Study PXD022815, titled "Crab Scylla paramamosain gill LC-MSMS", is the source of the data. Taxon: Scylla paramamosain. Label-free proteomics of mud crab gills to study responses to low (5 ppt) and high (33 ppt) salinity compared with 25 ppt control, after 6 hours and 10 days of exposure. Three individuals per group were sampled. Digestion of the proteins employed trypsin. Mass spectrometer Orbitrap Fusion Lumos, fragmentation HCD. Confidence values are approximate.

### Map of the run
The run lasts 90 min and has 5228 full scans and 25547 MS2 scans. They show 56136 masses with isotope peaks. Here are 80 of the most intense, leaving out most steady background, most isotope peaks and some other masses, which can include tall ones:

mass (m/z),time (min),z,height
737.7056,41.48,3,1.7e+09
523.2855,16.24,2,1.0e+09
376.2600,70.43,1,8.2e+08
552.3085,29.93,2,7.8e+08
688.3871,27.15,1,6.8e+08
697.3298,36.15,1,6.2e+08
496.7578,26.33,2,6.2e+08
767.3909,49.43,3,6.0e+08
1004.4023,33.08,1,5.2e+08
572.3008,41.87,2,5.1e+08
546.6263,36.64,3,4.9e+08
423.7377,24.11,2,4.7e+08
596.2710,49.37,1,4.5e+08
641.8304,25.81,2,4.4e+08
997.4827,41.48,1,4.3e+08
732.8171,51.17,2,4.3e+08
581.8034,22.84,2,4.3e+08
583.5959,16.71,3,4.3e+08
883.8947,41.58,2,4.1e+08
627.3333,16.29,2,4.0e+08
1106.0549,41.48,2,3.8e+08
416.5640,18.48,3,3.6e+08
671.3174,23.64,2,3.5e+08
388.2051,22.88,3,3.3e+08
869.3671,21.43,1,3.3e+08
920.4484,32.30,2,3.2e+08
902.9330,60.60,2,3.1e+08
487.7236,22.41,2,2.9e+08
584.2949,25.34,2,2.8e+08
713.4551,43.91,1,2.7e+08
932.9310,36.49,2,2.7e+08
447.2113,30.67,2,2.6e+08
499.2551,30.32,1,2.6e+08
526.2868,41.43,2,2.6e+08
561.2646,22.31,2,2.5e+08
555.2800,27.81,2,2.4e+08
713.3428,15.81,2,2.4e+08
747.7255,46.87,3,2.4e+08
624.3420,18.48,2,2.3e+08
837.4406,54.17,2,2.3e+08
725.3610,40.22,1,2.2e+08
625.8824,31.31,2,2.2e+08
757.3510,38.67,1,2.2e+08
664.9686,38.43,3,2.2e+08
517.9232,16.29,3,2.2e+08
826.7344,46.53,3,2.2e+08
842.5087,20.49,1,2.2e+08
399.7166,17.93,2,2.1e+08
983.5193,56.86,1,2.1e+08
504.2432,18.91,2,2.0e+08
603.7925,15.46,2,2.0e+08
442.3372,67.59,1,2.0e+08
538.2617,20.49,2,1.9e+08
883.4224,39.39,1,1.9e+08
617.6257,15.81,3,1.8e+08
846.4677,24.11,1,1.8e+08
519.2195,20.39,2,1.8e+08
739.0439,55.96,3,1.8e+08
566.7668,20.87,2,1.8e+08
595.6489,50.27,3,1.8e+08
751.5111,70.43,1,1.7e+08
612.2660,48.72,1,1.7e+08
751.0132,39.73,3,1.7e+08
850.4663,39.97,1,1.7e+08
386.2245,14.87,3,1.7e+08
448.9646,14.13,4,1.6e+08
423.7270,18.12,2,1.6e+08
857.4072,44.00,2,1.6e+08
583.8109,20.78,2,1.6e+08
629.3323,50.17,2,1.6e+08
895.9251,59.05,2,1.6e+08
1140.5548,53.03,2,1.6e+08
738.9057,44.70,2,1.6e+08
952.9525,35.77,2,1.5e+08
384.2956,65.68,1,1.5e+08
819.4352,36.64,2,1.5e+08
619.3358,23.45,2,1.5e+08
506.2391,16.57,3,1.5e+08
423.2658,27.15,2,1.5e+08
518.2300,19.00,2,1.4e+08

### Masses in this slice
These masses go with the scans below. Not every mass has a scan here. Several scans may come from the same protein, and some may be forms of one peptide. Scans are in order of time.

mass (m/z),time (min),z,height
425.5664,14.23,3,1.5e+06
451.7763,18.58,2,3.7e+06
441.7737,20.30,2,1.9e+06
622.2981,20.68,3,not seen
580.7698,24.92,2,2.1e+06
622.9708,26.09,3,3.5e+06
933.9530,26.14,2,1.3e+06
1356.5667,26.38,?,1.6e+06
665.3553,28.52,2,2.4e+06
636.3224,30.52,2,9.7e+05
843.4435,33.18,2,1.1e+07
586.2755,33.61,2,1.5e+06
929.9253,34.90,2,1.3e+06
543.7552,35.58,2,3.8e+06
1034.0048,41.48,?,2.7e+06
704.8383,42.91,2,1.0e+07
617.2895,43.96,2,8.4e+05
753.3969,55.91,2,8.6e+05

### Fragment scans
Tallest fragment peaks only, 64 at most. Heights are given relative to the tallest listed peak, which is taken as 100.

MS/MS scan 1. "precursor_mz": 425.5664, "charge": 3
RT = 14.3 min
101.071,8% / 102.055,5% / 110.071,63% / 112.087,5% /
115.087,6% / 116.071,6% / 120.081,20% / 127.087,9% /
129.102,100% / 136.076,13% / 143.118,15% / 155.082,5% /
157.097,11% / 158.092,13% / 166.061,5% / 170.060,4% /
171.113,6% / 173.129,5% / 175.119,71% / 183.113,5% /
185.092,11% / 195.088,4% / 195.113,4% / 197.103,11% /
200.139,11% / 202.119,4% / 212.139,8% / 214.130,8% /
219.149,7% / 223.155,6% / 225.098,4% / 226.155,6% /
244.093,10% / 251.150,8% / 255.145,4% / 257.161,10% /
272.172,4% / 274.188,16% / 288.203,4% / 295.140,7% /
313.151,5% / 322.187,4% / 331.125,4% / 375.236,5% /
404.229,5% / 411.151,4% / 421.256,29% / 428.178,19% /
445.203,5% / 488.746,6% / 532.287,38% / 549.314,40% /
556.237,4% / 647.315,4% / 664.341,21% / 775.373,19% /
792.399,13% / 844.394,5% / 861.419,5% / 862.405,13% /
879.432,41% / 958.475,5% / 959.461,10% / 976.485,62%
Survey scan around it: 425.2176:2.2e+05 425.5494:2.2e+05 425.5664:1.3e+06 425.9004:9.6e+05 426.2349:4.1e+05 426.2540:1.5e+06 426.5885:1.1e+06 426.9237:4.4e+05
Marked peaks:
101.071 immonium Q
112.087 immonium R-NH3
120.081 immonium F
143.118 a2
157.097 PS-CO internal
158.092 y1-NH3
171.113 b2
175.119 y1
185.092 PS internal
200.139 AK internal
226.155 KP internal
244.093 QD internal
257.161 y2-NH3
274.188 y2
295.140 PSQ-H2O internal
313.151 PSQ internal
331.125 SQD internal
404.229 y3-NH3
421.256 y3
428.178 PSQD internal
488.746 y8^2
532.287 y4-NH3
549.314 y4
556.237 PSQDQ internal
647.315 y5-NH3
664.341 y5
775.373 y6-NH3
792.399 y6
861.419 y7-H2O
862.405 y7-NH3
879.432 y7
958.475 y8-H2O
959.461 y8-NH3
976.485 y8
Best hit: VAKPSQDQFVR
How sure: 99%

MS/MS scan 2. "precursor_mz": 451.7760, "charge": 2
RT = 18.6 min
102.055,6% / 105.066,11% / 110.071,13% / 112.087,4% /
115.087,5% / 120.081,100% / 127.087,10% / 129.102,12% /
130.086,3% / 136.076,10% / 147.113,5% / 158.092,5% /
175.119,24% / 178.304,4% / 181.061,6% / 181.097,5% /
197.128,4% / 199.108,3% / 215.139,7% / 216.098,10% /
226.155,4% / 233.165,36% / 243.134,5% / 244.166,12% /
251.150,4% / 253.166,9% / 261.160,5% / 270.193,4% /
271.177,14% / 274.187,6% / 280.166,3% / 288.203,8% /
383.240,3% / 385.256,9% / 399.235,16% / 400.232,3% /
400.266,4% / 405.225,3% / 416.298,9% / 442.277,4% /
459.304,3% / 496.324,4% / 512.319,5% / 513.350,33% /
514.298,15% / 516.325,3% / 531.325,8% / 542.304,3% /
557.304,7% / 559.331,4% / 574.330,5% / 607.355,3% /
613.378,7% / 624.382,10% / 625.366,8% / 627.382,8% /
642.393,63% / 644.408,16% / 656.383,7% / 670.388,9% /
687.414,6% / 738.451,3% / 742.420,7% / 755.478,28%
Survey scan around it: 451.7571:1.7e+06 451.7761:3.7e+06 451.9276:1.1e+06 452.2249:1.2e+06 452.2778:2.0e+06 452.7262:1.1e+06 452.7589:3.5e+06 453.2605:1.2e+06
Marked peaks:
102.055 immonium E
112.087 immonium R-NH3
120.081 immonium F
129.102 y1-H2O
130.086 y1-NH3
147.113 y1
215.139 LE-CO internal
226.155 y2-H2O
233.165 a2
243.134 LE internal
244.166 y2
261.160 b2
270.193 LR internal
383.240 y3-NH3
399.235 ELR internal
400.266 y3
496.324 y4-NH3
512.319 LELR internal
513.350 y4
624.382 y5-H2O
625.366 y5-NH3
642.393 y5
738.451 y6-NH3
755.478 y6
Best hit: FLELRPK
How sure: 98%

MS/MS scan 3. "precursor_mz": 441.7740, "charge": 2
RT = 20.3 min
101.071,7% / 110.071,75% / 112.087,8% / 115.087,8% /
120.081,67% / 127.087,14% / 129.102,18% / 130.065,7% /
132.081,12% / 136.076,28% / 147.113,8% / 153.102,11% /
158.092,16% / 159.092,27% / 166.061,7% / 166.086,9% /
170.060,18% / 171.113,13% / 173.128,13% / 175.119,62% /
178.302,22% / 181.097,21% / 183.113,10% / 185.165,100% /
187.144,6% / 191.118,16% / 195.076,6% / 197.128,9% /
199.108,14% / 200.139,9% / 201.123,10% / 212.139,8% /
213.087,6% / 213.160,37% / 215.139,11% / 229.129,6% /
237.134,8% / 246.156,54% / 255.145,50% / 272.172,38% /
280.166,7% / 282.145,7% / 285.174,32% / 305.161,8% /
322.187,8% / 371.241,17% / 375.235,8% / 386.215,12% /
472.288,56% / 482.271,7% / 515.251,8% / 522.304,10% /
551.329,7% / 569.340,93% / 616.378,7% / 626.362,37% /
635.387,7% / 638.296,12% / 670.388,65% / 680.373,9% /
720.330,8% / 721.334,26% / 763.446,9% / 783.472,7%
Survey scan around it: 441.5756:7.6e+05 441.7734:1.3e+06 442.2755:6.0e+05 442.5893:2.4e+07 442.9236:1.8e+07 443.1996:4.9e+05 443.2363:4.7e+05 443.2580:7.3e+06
Marked peaks:
112.087 immonium R-NH3
158.092 y1-NH3
171.113 TP-CO internal
173.128 TV-CO internal
175.119 y1
181.097 TP-H2O internal
183.113 TV-H2O internal
185.165 a2
187.144 IT-CO internal
197.128 VP internal
199.108 TP internal
201.123 TV internal
213.160 b2
215.139 IT internal
255.145 y2-NH3
272.172 y2
285.174 y5^2
371.241 y3
472.288 y4
551.329 y5-H2O
569.340 y5
670.388 y6
783.472 y7
Best hit: VITPTVPR
How sure: 99%

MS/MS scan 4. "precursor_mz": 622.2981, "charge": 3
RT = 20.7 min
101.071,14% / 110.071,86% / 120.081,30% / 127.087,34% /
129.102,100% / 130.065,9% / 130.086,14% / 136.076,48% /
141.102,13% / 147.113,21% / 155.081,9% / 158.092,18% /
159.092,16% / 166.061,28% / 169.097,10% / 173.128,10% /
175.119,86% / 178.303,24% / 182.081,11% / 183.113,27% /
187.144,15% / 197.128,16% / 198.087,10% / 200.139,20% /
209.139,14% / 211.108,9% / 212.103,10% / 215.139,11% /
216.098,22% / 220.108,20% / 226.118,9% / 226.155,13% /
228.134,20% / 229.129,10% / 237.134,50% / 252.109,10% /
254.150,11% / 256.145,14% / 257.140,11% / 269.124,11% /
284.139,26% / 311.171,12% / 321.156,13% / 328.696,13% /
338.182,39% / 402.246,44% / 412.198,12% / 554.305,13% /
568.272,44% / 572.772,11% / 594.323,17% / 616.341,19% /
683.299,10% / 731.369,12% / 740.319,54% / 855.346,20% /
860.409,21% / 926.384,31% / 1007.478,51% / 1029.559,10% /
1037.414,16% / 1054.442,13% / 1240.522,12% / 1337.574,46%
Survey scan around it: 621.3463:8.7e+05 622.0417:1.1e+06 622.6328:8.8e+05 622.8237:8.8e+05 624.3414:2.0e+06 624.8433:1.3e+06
Marked peaks:
101.071 immonium Q
136.076 immonium Y
158.092 y1-NH3
159.092 immonium W
175.119 y1
200.139 a2
211.108 b2-NH3
228.134 b2
256.145 b5-NH3^2
311.171 b3-H2O
321.156 y2-NH3
338.182 y2
412.198 PWQ internal
568.272 y4
683.299 y5
740.319 y6
855.346 y7
926.384 y8
1037.414 y9-NH3
1054.442 y9
1240.522 y10
1337.574 y11
Best hit: INTAKPWQADGDTEYR
How sure: 99%

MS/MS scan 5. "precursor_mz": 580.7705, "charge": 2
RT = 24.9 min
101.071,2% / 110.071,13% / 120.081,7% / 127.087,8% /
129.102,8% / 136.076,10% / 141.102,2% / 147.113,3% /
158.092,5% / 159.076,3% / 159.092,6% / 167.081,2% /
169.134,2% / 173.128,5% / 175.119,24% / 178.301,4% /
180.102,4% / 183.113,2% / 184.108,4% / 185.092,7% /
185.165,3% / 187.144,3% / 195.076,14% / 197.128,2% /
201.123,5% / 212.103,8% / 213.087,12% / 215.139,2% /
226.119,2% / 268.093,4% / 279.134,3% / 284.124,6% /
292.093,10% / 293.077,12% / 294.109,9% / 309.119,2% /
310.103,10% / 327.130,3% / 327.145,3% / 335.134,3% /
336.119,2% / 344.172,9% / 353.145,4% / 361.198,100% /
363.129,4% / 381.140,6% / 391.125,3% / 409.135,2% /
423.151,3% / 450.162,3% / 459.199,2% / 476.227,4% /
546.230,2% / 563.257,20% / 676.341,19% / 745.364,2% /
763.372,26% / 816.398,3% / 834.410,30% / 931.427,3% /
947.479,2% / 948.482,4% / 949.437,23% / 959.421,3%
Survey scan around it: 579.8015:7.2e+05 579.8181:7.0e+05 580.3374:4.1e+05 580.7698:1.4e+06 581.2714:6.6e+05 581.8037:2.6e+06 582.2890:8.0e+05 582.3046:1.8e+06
Marked peaks:
158.092 y1-NH3
159.076 AS internal
159.092 immonium W
173.128 SI-CO internal
175.119 y1
183.113 SI-H2O internal
184.108 a2
185.092 PD-CO internal
195.076 b2-NH3
201.123 SI internal
212.103 b2
213.087 PD internal
284.124 PDA internal
309.119 b3-H2O
310.103 b3-NH3
327.130 b3
344.172 y2-NH3
361.198 y2
381.140 b4-NH3
459.199 y3-NH3
476.227 y3
546.230 y4-NH3
563.257 y4
676.341 y5
745.364 y6-H2O
763.372 y6
816.398 y7-H2O
834.410 y7
931.427 y8-H2O
949.437 y8
Best hit: NPDASISDWR
How sure: 99%

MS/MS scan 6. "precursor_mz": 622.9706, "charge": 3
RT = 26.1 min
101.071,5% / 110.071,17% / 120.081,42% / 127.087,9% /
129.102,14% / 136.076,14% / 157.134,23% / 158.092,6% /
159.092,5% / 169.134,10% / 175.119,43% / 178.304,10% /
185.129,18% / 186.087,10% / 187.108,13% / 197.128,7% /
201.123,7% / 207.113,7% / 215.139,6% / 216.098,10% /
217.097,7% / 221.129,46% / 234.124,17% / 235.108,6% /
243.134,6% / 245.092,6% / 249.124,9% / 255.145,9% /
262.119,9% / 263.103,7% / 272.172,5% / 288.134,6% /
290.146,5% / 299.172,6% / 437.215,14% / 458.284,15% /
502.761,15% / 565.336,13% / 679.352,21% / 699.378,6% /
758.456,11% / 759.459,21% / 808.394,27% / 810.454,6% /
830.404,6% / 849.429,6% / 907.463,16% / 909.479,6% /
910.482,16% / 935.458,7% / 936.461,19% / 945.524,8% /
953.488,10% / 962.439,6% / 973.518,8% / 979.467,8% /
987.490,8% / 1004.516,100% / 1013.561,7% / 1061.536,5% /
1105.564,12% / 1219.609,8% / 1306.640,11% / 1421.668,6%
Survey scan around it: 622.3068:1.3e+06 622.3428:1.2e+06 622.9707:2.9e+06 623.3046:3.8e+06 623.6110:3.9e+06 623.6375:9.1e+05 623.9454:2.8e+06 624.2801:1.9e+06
Marked peaks:
120.081 immonium F
157.134 a2
158.092 y1-NH3
169.134 PV-CO internal
175.119 y1
185.129 b2
186.087 AN internal
197.128 PV internal
216.098 NT internal
234.124 NF-CO internal
235.108 FD-CO internal
262.119 NF internal
263.103 FD internal
290.146 y2
299.172 b3
437.215 y3
502.761 y8^2
679.352 y5
808.394 y6
907.463 y7
987.490 y8-NH3
1004.516 y8
1105.564 y9
1219.609 y10
1306.640 y11
1421.668 y12
Best hit: IANFDSNTPVENKFDR
How sure: 99%

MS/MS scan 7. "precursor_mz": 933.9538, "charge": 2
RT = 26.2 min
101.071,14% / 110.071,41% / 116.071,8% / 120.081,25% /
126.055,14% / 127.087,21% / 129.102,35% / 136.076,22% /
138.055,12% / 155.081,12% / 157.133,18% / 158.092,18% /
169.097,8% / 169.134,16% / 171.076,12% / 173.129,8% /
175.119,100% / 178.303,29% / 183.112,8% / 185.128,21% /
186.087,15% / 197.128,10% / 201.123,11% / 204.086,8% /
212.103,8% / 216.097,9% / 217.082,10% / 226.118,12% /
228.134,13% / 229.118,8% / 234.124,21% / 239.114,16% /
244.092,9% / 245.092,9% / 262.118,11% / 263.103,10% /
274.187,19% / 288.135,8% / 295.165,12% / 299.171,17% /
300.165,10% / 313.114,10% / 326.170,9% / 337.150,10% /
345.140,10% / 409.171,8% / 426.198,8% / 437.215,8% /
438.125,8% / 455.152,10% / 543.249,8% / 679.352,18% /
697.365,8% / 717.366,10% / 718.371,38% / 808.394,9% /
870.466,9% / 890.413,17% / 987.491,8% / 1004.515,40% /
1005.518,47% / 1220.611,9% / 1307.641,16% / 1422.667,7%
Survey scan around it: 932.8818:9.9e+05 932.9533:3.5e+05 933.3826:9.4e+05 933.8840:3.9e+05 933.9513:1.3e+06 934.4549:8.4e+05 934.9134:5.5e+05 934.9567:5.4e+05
The same neutral mass as scan 6, at another charge and at about the same time. The peaks in common include scan 6's b2, b3, y1, y3, y5, y6 and y8.
Marked peaks:
120.081 immonium F
157.133 a2
158.092 y1-NH3
175.119 y1
185.128 b2
299.171 b3
326.170 PVE internal
437.215 y3
679.352 y5
808.394 y6
987.491 y8-NH3
1004.515 y8
1005.518 y8+i
Best hit: IANFDSNTPVENKFDR
How sure: 90%

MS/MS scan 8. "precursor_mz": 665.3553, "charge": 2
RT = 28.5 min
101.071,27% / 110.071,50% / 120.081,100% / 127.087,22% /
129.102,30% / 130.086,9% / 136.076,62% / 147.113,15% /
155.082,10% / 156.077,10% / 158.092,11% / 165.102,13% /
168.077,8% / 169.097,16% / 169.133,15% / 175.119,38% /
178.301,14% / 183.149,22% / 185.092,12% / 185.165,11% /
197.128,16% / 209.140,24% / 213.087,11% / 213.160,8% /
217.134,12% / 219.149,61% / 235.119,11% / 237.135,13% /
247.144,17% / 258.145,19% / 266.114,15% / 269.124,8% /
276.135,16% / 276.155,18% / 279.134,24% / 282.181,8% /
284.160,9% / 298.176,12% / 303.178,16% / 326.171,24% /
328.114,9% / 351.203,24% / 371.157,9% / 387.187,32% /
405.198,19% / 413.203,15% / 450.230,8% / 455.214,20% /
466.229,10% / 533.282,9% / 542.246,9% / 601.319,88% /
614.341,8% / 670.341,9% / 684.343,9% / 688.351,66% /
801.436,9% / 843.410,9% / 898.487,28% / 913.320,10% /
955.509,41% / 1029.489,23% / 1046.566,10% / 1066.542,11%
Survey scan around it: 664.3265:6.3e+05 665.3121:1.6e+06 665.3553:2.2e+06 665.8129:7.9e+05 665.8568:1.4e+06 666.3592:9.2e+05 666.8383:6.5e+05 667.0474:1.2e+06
Marked peaks:
101.071 immonium Q
120.081 immonium F
127.087 GP-CO internal
129.102 y1-H2O
130.086 y1-NH3
147.113 y1
155.082 GP internal
169.133 PV-CO internal
185.092 SP internal
197.128 PV internal
219.149 a2
247.144 b2
258.145 y2-H2O
276.135 FQ internal
276.155 y2
284.160 SPV internal
298.176 PIS internal
326.171 PVE internal
387.187 y3-H2O
405.198 y3
413.203 SPVE internal
455.214 PVEE internal
533.282 y10-H2O^2
601.319 y5
670.341 y6-H2O
688.351 y6
801.436 y7
898.487 y8
955.509 y9
1066.542 y10-NH3
Best hit: VFQGPISPVEEK
How sure: 99%

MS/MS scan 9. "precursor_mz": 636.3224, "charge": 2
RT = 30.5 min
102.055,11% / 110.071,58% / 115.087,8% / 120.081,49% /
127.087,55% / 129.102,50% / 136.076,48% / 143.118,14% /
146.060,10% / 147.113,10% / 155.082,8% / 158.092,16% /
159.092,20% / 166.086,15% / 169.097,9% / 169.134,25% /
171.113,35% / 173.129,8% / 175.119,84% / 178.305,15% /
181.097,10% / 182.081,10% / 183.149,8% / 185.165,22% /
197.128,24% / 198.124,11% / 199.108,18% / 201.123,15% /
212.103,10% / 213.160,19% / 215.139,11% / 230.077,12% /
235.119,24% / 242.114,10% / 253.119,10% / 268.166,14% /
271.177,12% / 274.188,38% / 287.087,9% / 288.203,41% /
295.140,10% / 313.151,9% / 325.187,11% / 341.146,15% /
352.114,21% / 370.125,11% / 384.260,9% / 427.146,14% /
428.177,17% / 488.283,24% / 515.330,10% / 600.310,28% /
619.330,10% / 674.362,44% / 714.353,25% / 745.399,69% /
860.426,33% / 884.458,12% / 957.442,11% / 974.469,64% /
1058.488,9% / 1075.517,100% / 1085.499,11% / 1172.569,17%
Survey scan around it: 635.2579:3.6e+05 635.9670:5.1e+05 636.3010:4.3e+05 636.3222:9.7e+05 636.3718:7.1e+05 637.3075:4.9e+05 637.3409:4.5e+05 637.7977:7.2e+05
Marked peaks:
102.055 immonium E
158.092 y1-NH3
159.092 immonium W
169.134 a2
171.113 PT-CO internal
175.119 y1
181.097 PT-H2O internal
197.128 b2
199.108 PT internal
230.077 ND internal
271.177 y2-NH3
288.203 y2
295.140 PTN-H2O internal
313.151 PTN internal
428.177 PTND internal
488.283 y4
674.362 y5
745.399 y6
860.426 y7
957.442 y8-NH3
974.469 y8
1058.488 y9-NH3
1075.517 y9
1172.569 y10
Best hit: VPTNDAWAEIR
How sure: 99%

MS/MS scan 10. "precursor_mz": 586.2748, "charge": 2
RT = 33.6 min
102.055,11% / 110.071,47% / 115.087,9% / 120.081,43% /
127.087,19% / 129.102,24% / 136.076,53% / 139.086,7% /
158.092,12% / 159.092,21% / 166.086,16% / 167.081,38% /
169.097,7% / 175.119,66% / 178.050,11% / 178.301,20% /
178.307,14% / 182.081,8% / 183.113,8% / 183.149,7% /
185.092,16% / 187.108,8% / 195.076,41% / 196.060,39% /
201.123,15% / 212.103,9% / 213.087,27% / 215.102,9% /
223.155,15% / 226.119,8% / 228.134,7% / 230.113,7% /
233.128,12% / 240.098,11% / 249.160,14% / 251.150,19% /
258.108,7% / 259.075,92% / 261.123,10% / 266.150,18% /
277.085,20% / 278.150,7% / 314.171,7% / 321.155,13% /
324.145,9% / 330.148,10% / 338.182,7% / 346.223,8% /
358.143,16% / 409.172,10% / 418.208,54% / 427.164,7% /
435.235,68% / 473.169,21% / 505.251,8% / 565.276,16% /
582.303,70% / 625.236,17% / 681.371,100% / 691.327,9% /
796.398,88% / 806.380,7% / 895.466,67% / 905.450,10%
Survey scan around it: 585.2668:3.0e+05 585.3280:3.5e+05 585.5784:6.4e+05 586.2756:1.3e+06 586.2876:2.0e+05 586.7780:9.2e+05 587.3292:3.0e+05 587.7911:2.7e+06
Marked peaks:
102.055 a1
120.081 immonium F
136.076 immonium Y
158.092 y1-NH3
175.119 y1
187.108 VD-CO internal
213.087 b2-CH4SO
215.102 VD internal
233.128 PY-CO internal
259.075 b2-H2O
261.123 PY internal
277.085 b2
314.171 VDV internal
321.155 y2-NH3
338.182 y2
358.143 b3-H2O
418.208 y3-NH3
435.235 y3
473.169 b4-H2O
565.276 y4-NH3
582.303 y4
681.371 y5
796.398 y6
895.466 y7
Best hit: EM[+15.9949]VDVFPYR
How sure: 99%

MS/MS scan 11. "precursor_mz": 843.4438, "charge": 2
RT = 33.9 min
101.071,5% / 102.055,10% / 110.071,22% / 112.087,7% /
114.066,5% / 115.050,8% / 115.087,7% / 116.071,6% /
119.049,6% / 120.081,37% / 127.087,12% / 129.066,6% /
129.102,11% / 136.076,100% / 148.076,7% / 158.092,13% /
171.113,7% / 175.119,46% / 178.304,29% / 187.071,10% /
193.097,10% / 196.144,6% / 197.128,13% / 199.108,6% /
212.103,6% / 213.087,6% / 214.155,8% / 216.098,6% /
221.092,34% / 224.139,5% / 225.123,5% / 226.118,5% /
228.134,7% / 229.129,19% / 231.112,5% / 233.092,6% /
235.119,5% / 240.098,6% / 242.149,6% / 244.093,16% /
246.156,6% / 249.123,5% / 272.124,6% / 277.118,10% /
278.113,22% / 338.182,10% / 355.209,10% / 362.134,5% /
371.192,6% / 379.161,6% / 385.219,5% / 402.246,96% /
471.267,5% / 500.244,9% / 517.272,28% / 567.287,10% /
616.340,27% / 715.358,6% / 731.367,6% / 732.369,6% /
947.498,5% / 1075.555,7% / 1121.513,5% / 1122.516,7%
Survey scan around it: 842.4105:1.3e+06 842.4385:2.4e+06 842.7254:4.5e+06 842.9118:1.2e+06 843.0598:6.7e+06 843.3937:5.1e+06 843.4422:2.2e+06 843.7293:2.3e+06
Marked peaks:
101.071 a1
102.055 immonium E
112.087 immonium R-NH3
158.092 y1-NH3
175.119 y1
214.155 a2
224.139 b2-H2O
225.123 b2-NH3
242.149 b2
371.192 b3
471.267 y4-H2O
Best hit: QLEQIQLNTENISR
How sure: 50%

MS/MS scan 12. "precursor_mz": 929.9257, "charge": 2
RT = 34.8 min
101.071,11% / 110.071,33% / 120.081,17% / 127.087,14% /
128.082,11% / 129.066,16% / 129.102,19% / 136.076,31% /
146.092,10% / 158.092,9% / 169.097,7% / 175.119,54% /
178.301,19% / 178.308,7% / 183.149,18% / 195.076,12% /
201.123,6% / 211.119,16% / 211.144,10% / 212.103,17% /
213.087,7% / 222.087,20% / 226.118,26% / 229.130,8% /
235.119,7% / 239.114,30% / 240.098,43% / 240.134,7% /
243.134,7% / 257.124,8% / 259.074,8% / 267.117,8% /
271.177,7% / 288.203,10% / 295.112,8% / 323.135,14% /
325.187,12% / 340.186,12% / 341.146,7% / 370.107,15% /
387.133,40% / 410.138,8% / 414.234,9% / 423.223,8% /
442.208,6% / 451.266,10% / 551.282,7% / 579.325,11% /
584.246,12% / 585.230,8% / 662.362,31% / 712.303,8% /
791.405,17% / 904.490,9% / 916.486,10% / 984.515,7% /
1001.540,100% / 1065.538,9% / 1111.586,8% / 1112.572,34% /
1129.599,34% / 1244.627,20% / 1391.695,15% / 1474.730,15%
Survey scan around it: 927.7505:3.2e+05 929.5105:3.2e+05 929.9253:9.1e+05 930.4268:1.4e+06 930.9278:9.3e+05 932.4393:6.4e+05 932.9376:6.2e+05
Marked peaks:
101.071 a1
120.081 immonium F
136.076 immonium Y
158.092 y1-NH3
175.119 y1
229.130 a2
239.114 b2-H2O
240.098 b2-NH3
257.124 b2
271.177 y2-NH3
288.203 y2
340.186 PIE internal
341.146 DQP internal
387.133 b3-NH3
410.138 M[+15.9949]FD internal
451.266 y3
579.325 y4
662.362 y5-CH4SO
791.405 y6-CH4SO
904.490 y7-CH4SO
1001.540 y8-CH4SO
1065.538 y8
1129.599 y9-CH4SO
1244.627 y10-CH4SO
1391.695 y11-CH4SO
Best hit: QQM[+15.9949]FDQPIEM[+15.9949]QYLR
How sure: 90%

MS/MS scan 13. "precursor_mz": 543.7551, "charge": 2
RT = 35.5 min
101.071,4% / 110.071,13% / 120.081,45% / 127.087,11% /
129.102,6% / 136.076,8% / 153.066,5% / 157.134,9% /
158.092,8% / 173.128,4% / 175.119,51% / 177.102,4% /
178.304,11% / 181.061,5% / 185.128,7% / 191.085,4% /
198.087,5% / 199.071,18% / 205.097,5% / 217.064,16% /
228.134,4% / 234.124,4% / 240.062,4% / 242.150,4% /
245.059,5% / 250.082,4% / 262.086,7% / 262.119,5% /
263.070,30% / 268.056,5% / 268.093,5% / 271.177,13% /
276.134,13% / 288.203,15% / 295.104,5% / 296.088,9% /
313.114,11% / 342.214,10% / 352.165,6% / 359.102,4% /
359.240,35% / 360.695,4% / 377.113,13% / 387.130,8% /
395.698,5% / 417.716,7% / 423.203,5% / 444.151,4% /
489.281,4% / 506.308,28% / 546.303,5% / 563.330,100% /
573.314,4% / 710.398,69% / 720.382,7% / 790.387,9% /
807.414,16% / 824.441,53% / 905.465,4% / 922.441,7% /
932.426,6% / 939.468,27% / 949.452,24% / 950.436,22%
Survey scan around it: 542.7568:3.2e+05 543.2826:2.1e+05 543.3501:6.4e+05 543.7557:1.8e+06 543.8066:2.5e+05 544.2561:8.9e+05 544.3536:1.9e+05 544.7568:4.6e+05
Marked peaks:
120.081 immonium F
157.134 AI-CO internal
158.092 y1-NH3
175.119 y1
177.102 FG-CO internal
185.128 AI internal
199.071 b2-CH4SO
205.097 FG internal
234.124 NF-CO internal
245.059 b2-H2O
262.119 NF internal
263.070 b2
271.177 y2-NH3
276.134 GFA internal
288.203 y2
313.114 b3-CH4SO
342.214 y3-NH3
352.165 FGF internal
359.102 b3-H2O
359.240 y3
377.113 b3
423.203 FGFA internal
489.281 y4-NH3
506.308 y4
546.303 y5-NH3
563.330 y5
710.398 y6
807.414 y7-NH3
824.441 y7
922.441 y8-NH3
939.468 y8
Best hit: M[+15.9949]DNFGFAIR
How sure: 99%

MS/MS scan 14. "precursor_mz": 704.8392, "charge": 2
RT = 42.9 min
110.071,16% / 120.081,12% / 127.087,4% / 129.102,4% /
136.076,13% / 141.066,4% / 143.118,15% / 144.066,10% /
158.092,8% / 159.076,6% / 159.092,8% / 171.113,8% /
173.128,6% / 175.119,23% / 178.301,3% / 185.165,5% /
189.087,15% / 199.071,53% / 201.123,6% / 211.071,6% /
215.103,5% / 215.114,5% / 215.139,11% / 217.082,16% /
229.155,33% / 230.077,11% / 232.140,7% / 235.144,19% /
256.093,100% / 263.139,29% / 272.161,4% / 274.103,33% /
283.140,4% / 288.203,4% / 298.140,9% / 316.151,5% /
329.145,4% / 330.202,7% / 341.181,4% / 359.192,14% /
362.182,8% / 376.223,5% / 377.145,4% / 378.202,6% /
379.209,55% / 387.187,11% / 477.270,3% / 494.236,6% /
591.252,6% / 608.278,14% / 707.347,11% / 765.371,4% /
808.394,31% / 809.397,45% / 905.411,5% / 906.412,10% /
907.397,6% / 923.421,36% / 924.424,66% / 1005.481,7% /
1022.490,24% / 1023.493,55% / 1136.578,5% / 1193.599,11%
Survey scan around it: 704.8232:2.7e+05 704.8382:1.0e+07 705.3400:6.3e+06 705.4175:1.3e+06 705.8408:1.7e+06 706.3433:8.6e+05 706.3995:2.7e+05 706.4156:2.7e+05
Marked peaks:
120.081 immonium F
141.066 TG-H2O internal
143.118 GL-CO internal
158.092 y1-NH3
159.076 TG internal
171.113 GL internal
173.128 TV-CO internal
175.119 y1
189.087 a2
199.071 b2-H2O
201.123 TV internal
215.103 VD internal
215.114 y2-NH3
217.082 b2
230.077 ND internal
232.140 y2
256.093 b3-H2O
272.161 TGL internal
274.103 b3
298.140 VDT-H2O internal
316.151 VDT internal
329.145 VND internal
359.192 a4
362.182 y3-NH3
377.145 NDF internal
379.209 y3
387.187 b4
494.236 y4
591.252 y5-NH3
608.278 y5
707.347 y6
808.394 y7
905.411 y8-H2O
923.421 y8
1022.490 y9
Best hit: DTGLVDTVNDFGR
How sure: 99%

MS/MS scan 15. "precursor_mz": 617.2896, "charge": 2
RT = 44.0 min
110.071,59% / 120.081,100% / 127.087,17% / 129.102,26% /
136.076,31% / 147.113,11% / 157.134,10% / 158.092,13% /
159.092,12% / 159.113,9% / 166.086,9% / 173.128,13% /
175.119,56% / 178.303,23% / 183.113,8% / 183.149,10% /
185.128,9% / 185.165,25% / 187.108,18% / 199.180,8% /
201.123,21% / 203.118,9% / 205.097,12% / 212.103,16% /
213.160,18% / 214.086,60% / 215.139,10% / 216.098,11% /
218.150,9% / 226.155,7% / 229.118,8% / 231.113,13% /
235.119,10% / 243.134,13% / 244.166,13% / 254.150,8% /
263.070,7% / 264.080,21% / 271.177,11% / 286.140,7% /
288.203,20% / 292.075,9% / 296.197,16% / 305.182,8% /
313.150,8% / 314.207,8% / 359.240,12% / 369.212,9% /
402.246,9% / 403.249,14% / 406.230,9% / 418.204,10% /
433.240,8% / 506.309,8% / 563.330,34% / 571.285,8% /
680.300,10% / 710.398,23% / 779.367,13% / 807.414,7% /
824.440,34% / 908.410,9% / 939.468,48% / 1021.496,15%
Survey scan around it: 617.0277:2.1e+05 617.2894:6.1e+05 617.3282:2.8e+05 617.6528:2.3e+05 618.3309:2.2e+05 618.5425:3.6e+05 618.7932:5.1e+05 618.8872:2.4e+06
Against scan 13, the neutral mass is about 147.07 Da heavier. Shared peaks include that scan's y1, y2, y3, y4, y5, y6, y7 and y8.
Marked peaks:
120.081 immonium F
158.092 y1-NH3
175.119 y1
231.113 b2-CH4SO
271.177 y2-NH3
288.203 y2
359.240 y3
506.309 y4
563.330 y5
710.398 y6
807.414 y7-NH3
824.440 y7
939.468 y8
Best hit: FM[+15.9949]DNFGFAIR
How sure: 99%

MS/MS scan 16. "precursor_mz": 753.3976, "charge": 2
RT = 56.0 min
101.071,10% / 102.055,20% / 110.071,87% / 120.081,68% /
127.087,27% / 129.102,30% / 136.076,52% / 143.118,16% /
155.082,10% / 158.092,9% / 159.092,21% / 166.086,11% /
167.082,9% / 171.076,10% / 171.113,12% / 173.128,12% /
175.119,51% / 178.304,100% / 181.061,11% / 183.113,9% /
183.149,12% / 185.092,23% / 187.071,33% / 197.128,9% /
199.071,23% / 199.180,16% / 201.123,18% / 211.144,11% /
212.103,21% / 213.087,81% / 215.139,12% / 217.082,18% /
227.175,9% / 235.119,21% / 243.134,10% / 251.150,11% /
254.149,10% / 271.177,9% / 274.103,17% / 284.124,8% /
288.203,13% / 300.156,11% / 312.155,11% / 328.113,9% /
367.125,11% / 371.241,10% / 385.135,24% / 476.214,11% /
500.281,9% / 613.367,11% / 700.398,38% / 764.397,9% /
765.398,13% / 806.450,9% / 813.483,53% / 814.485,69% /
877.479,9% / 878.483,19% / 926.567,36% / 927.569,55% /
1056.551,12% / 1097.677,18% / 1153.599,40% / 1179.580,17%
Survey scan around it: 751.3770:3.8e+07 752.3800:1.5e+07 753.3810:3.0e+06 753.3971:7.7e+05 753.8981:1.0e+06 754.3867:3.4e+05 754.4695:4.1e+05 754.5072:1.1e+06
Marked peaks:
102.055 a1
158.092 y1-NH3
175.119 y1
199.071 b2-H2O
217.082 b2
271.177 y2-NH3
288.203 y2
328.113 b3-H2O
371.241 y3-CH4SO
385.135 b4-H2O
500.281 y4-CH4SO
613.367 y5-CH4SO
700.398 y6-CH4SO
764.397 y6
813.483 y7-CH4SO
877.479 y7
926.567 y8-CH4SO
Best hit: ESEGLILSLEM[+15.9949]LR
How sure: 90%

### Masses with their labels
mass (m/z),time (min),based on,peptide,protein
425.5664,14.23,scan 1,VAKPSQDQFVR,Hemocytin (A0AAW0TU39)
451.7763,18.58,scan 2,FLELRPK,Hemocytin (A0AAW0TU39)
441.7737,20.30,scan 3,VITPTVPR,FAS1 domain-containing protein (A0AAW0U3W5)
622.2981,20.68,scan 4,INTAKPWQADGDTEYR,Hemocytin (A0AAW0TU39)
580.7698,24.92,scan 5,NPDASISDWR,Hemocytin (A0AAW0TU39)
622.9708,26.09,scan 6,IANFDSNTPVENKFDR,Hemocytin (A0AAW0TU39)
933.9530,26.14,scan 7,IANFDSNTPVENKFDR,Hemocytin (A0AAW0TU39)
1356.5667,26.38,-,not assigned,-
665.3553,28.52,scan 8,VFQGPISPVEEK,Hemocytin (A0AAW0TU39)
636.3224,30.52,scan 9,VPTNDAWAEIR,FAS1 domain-containing protein (A0AAW0U3W5)
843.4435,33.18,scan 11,QLEQIQLNTENISR (only a guess),"FAS1 domain-containing protein (A0AAW0U3W5), if the peptide is right"
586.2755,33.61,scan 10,EM[+15.9949]VDVFPYR,Hemocytin (A0AAW0TU39)
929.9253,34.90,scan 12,QQM[+15.9949]FDQPIEM[+15.9949]QYLR,Hemocytin (A0AAW0TU39)
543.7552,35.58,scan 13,M[+15.9949]DNFGFAIR,Hemocytin (A0AAW0TU39)
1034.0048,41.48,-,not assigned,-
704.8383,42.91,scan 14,DTGLVDTVNDFGR,Hemocytin (A0AAW0TU39)
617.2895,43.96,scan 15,FM[+15.9949]DNFGFAIR,Hemocytin (A0AAW0TU39)
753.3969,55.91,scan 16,ESEGLILSLEM[+15.9949]LR,Hemocytin (A0AAW0TU39)

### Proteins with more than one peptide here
- Scans 1, 2, 4, 5, 6, 7, 8, 10, 12, 13, 14, 15 and 16: 12 peptides of Hemocytin (O3P69_017069, A0AAW0TU39). These scans cover residues 3096-3108, 3198-3213, 3413-3438, 3524-3534, 3586-3601, 3607-3613, 4281-4290, 4447-4455, 4483-4492 and 4521-4533 of its 5471 residues.
- Scans 3 and 9: 2 peptides of FAS1 domain-containing protein (O3P69_006417, A0AAW0U3W5). These scans cover residues 155-162 and 527-537 of its 701 residues. Scan 11 may belong here too.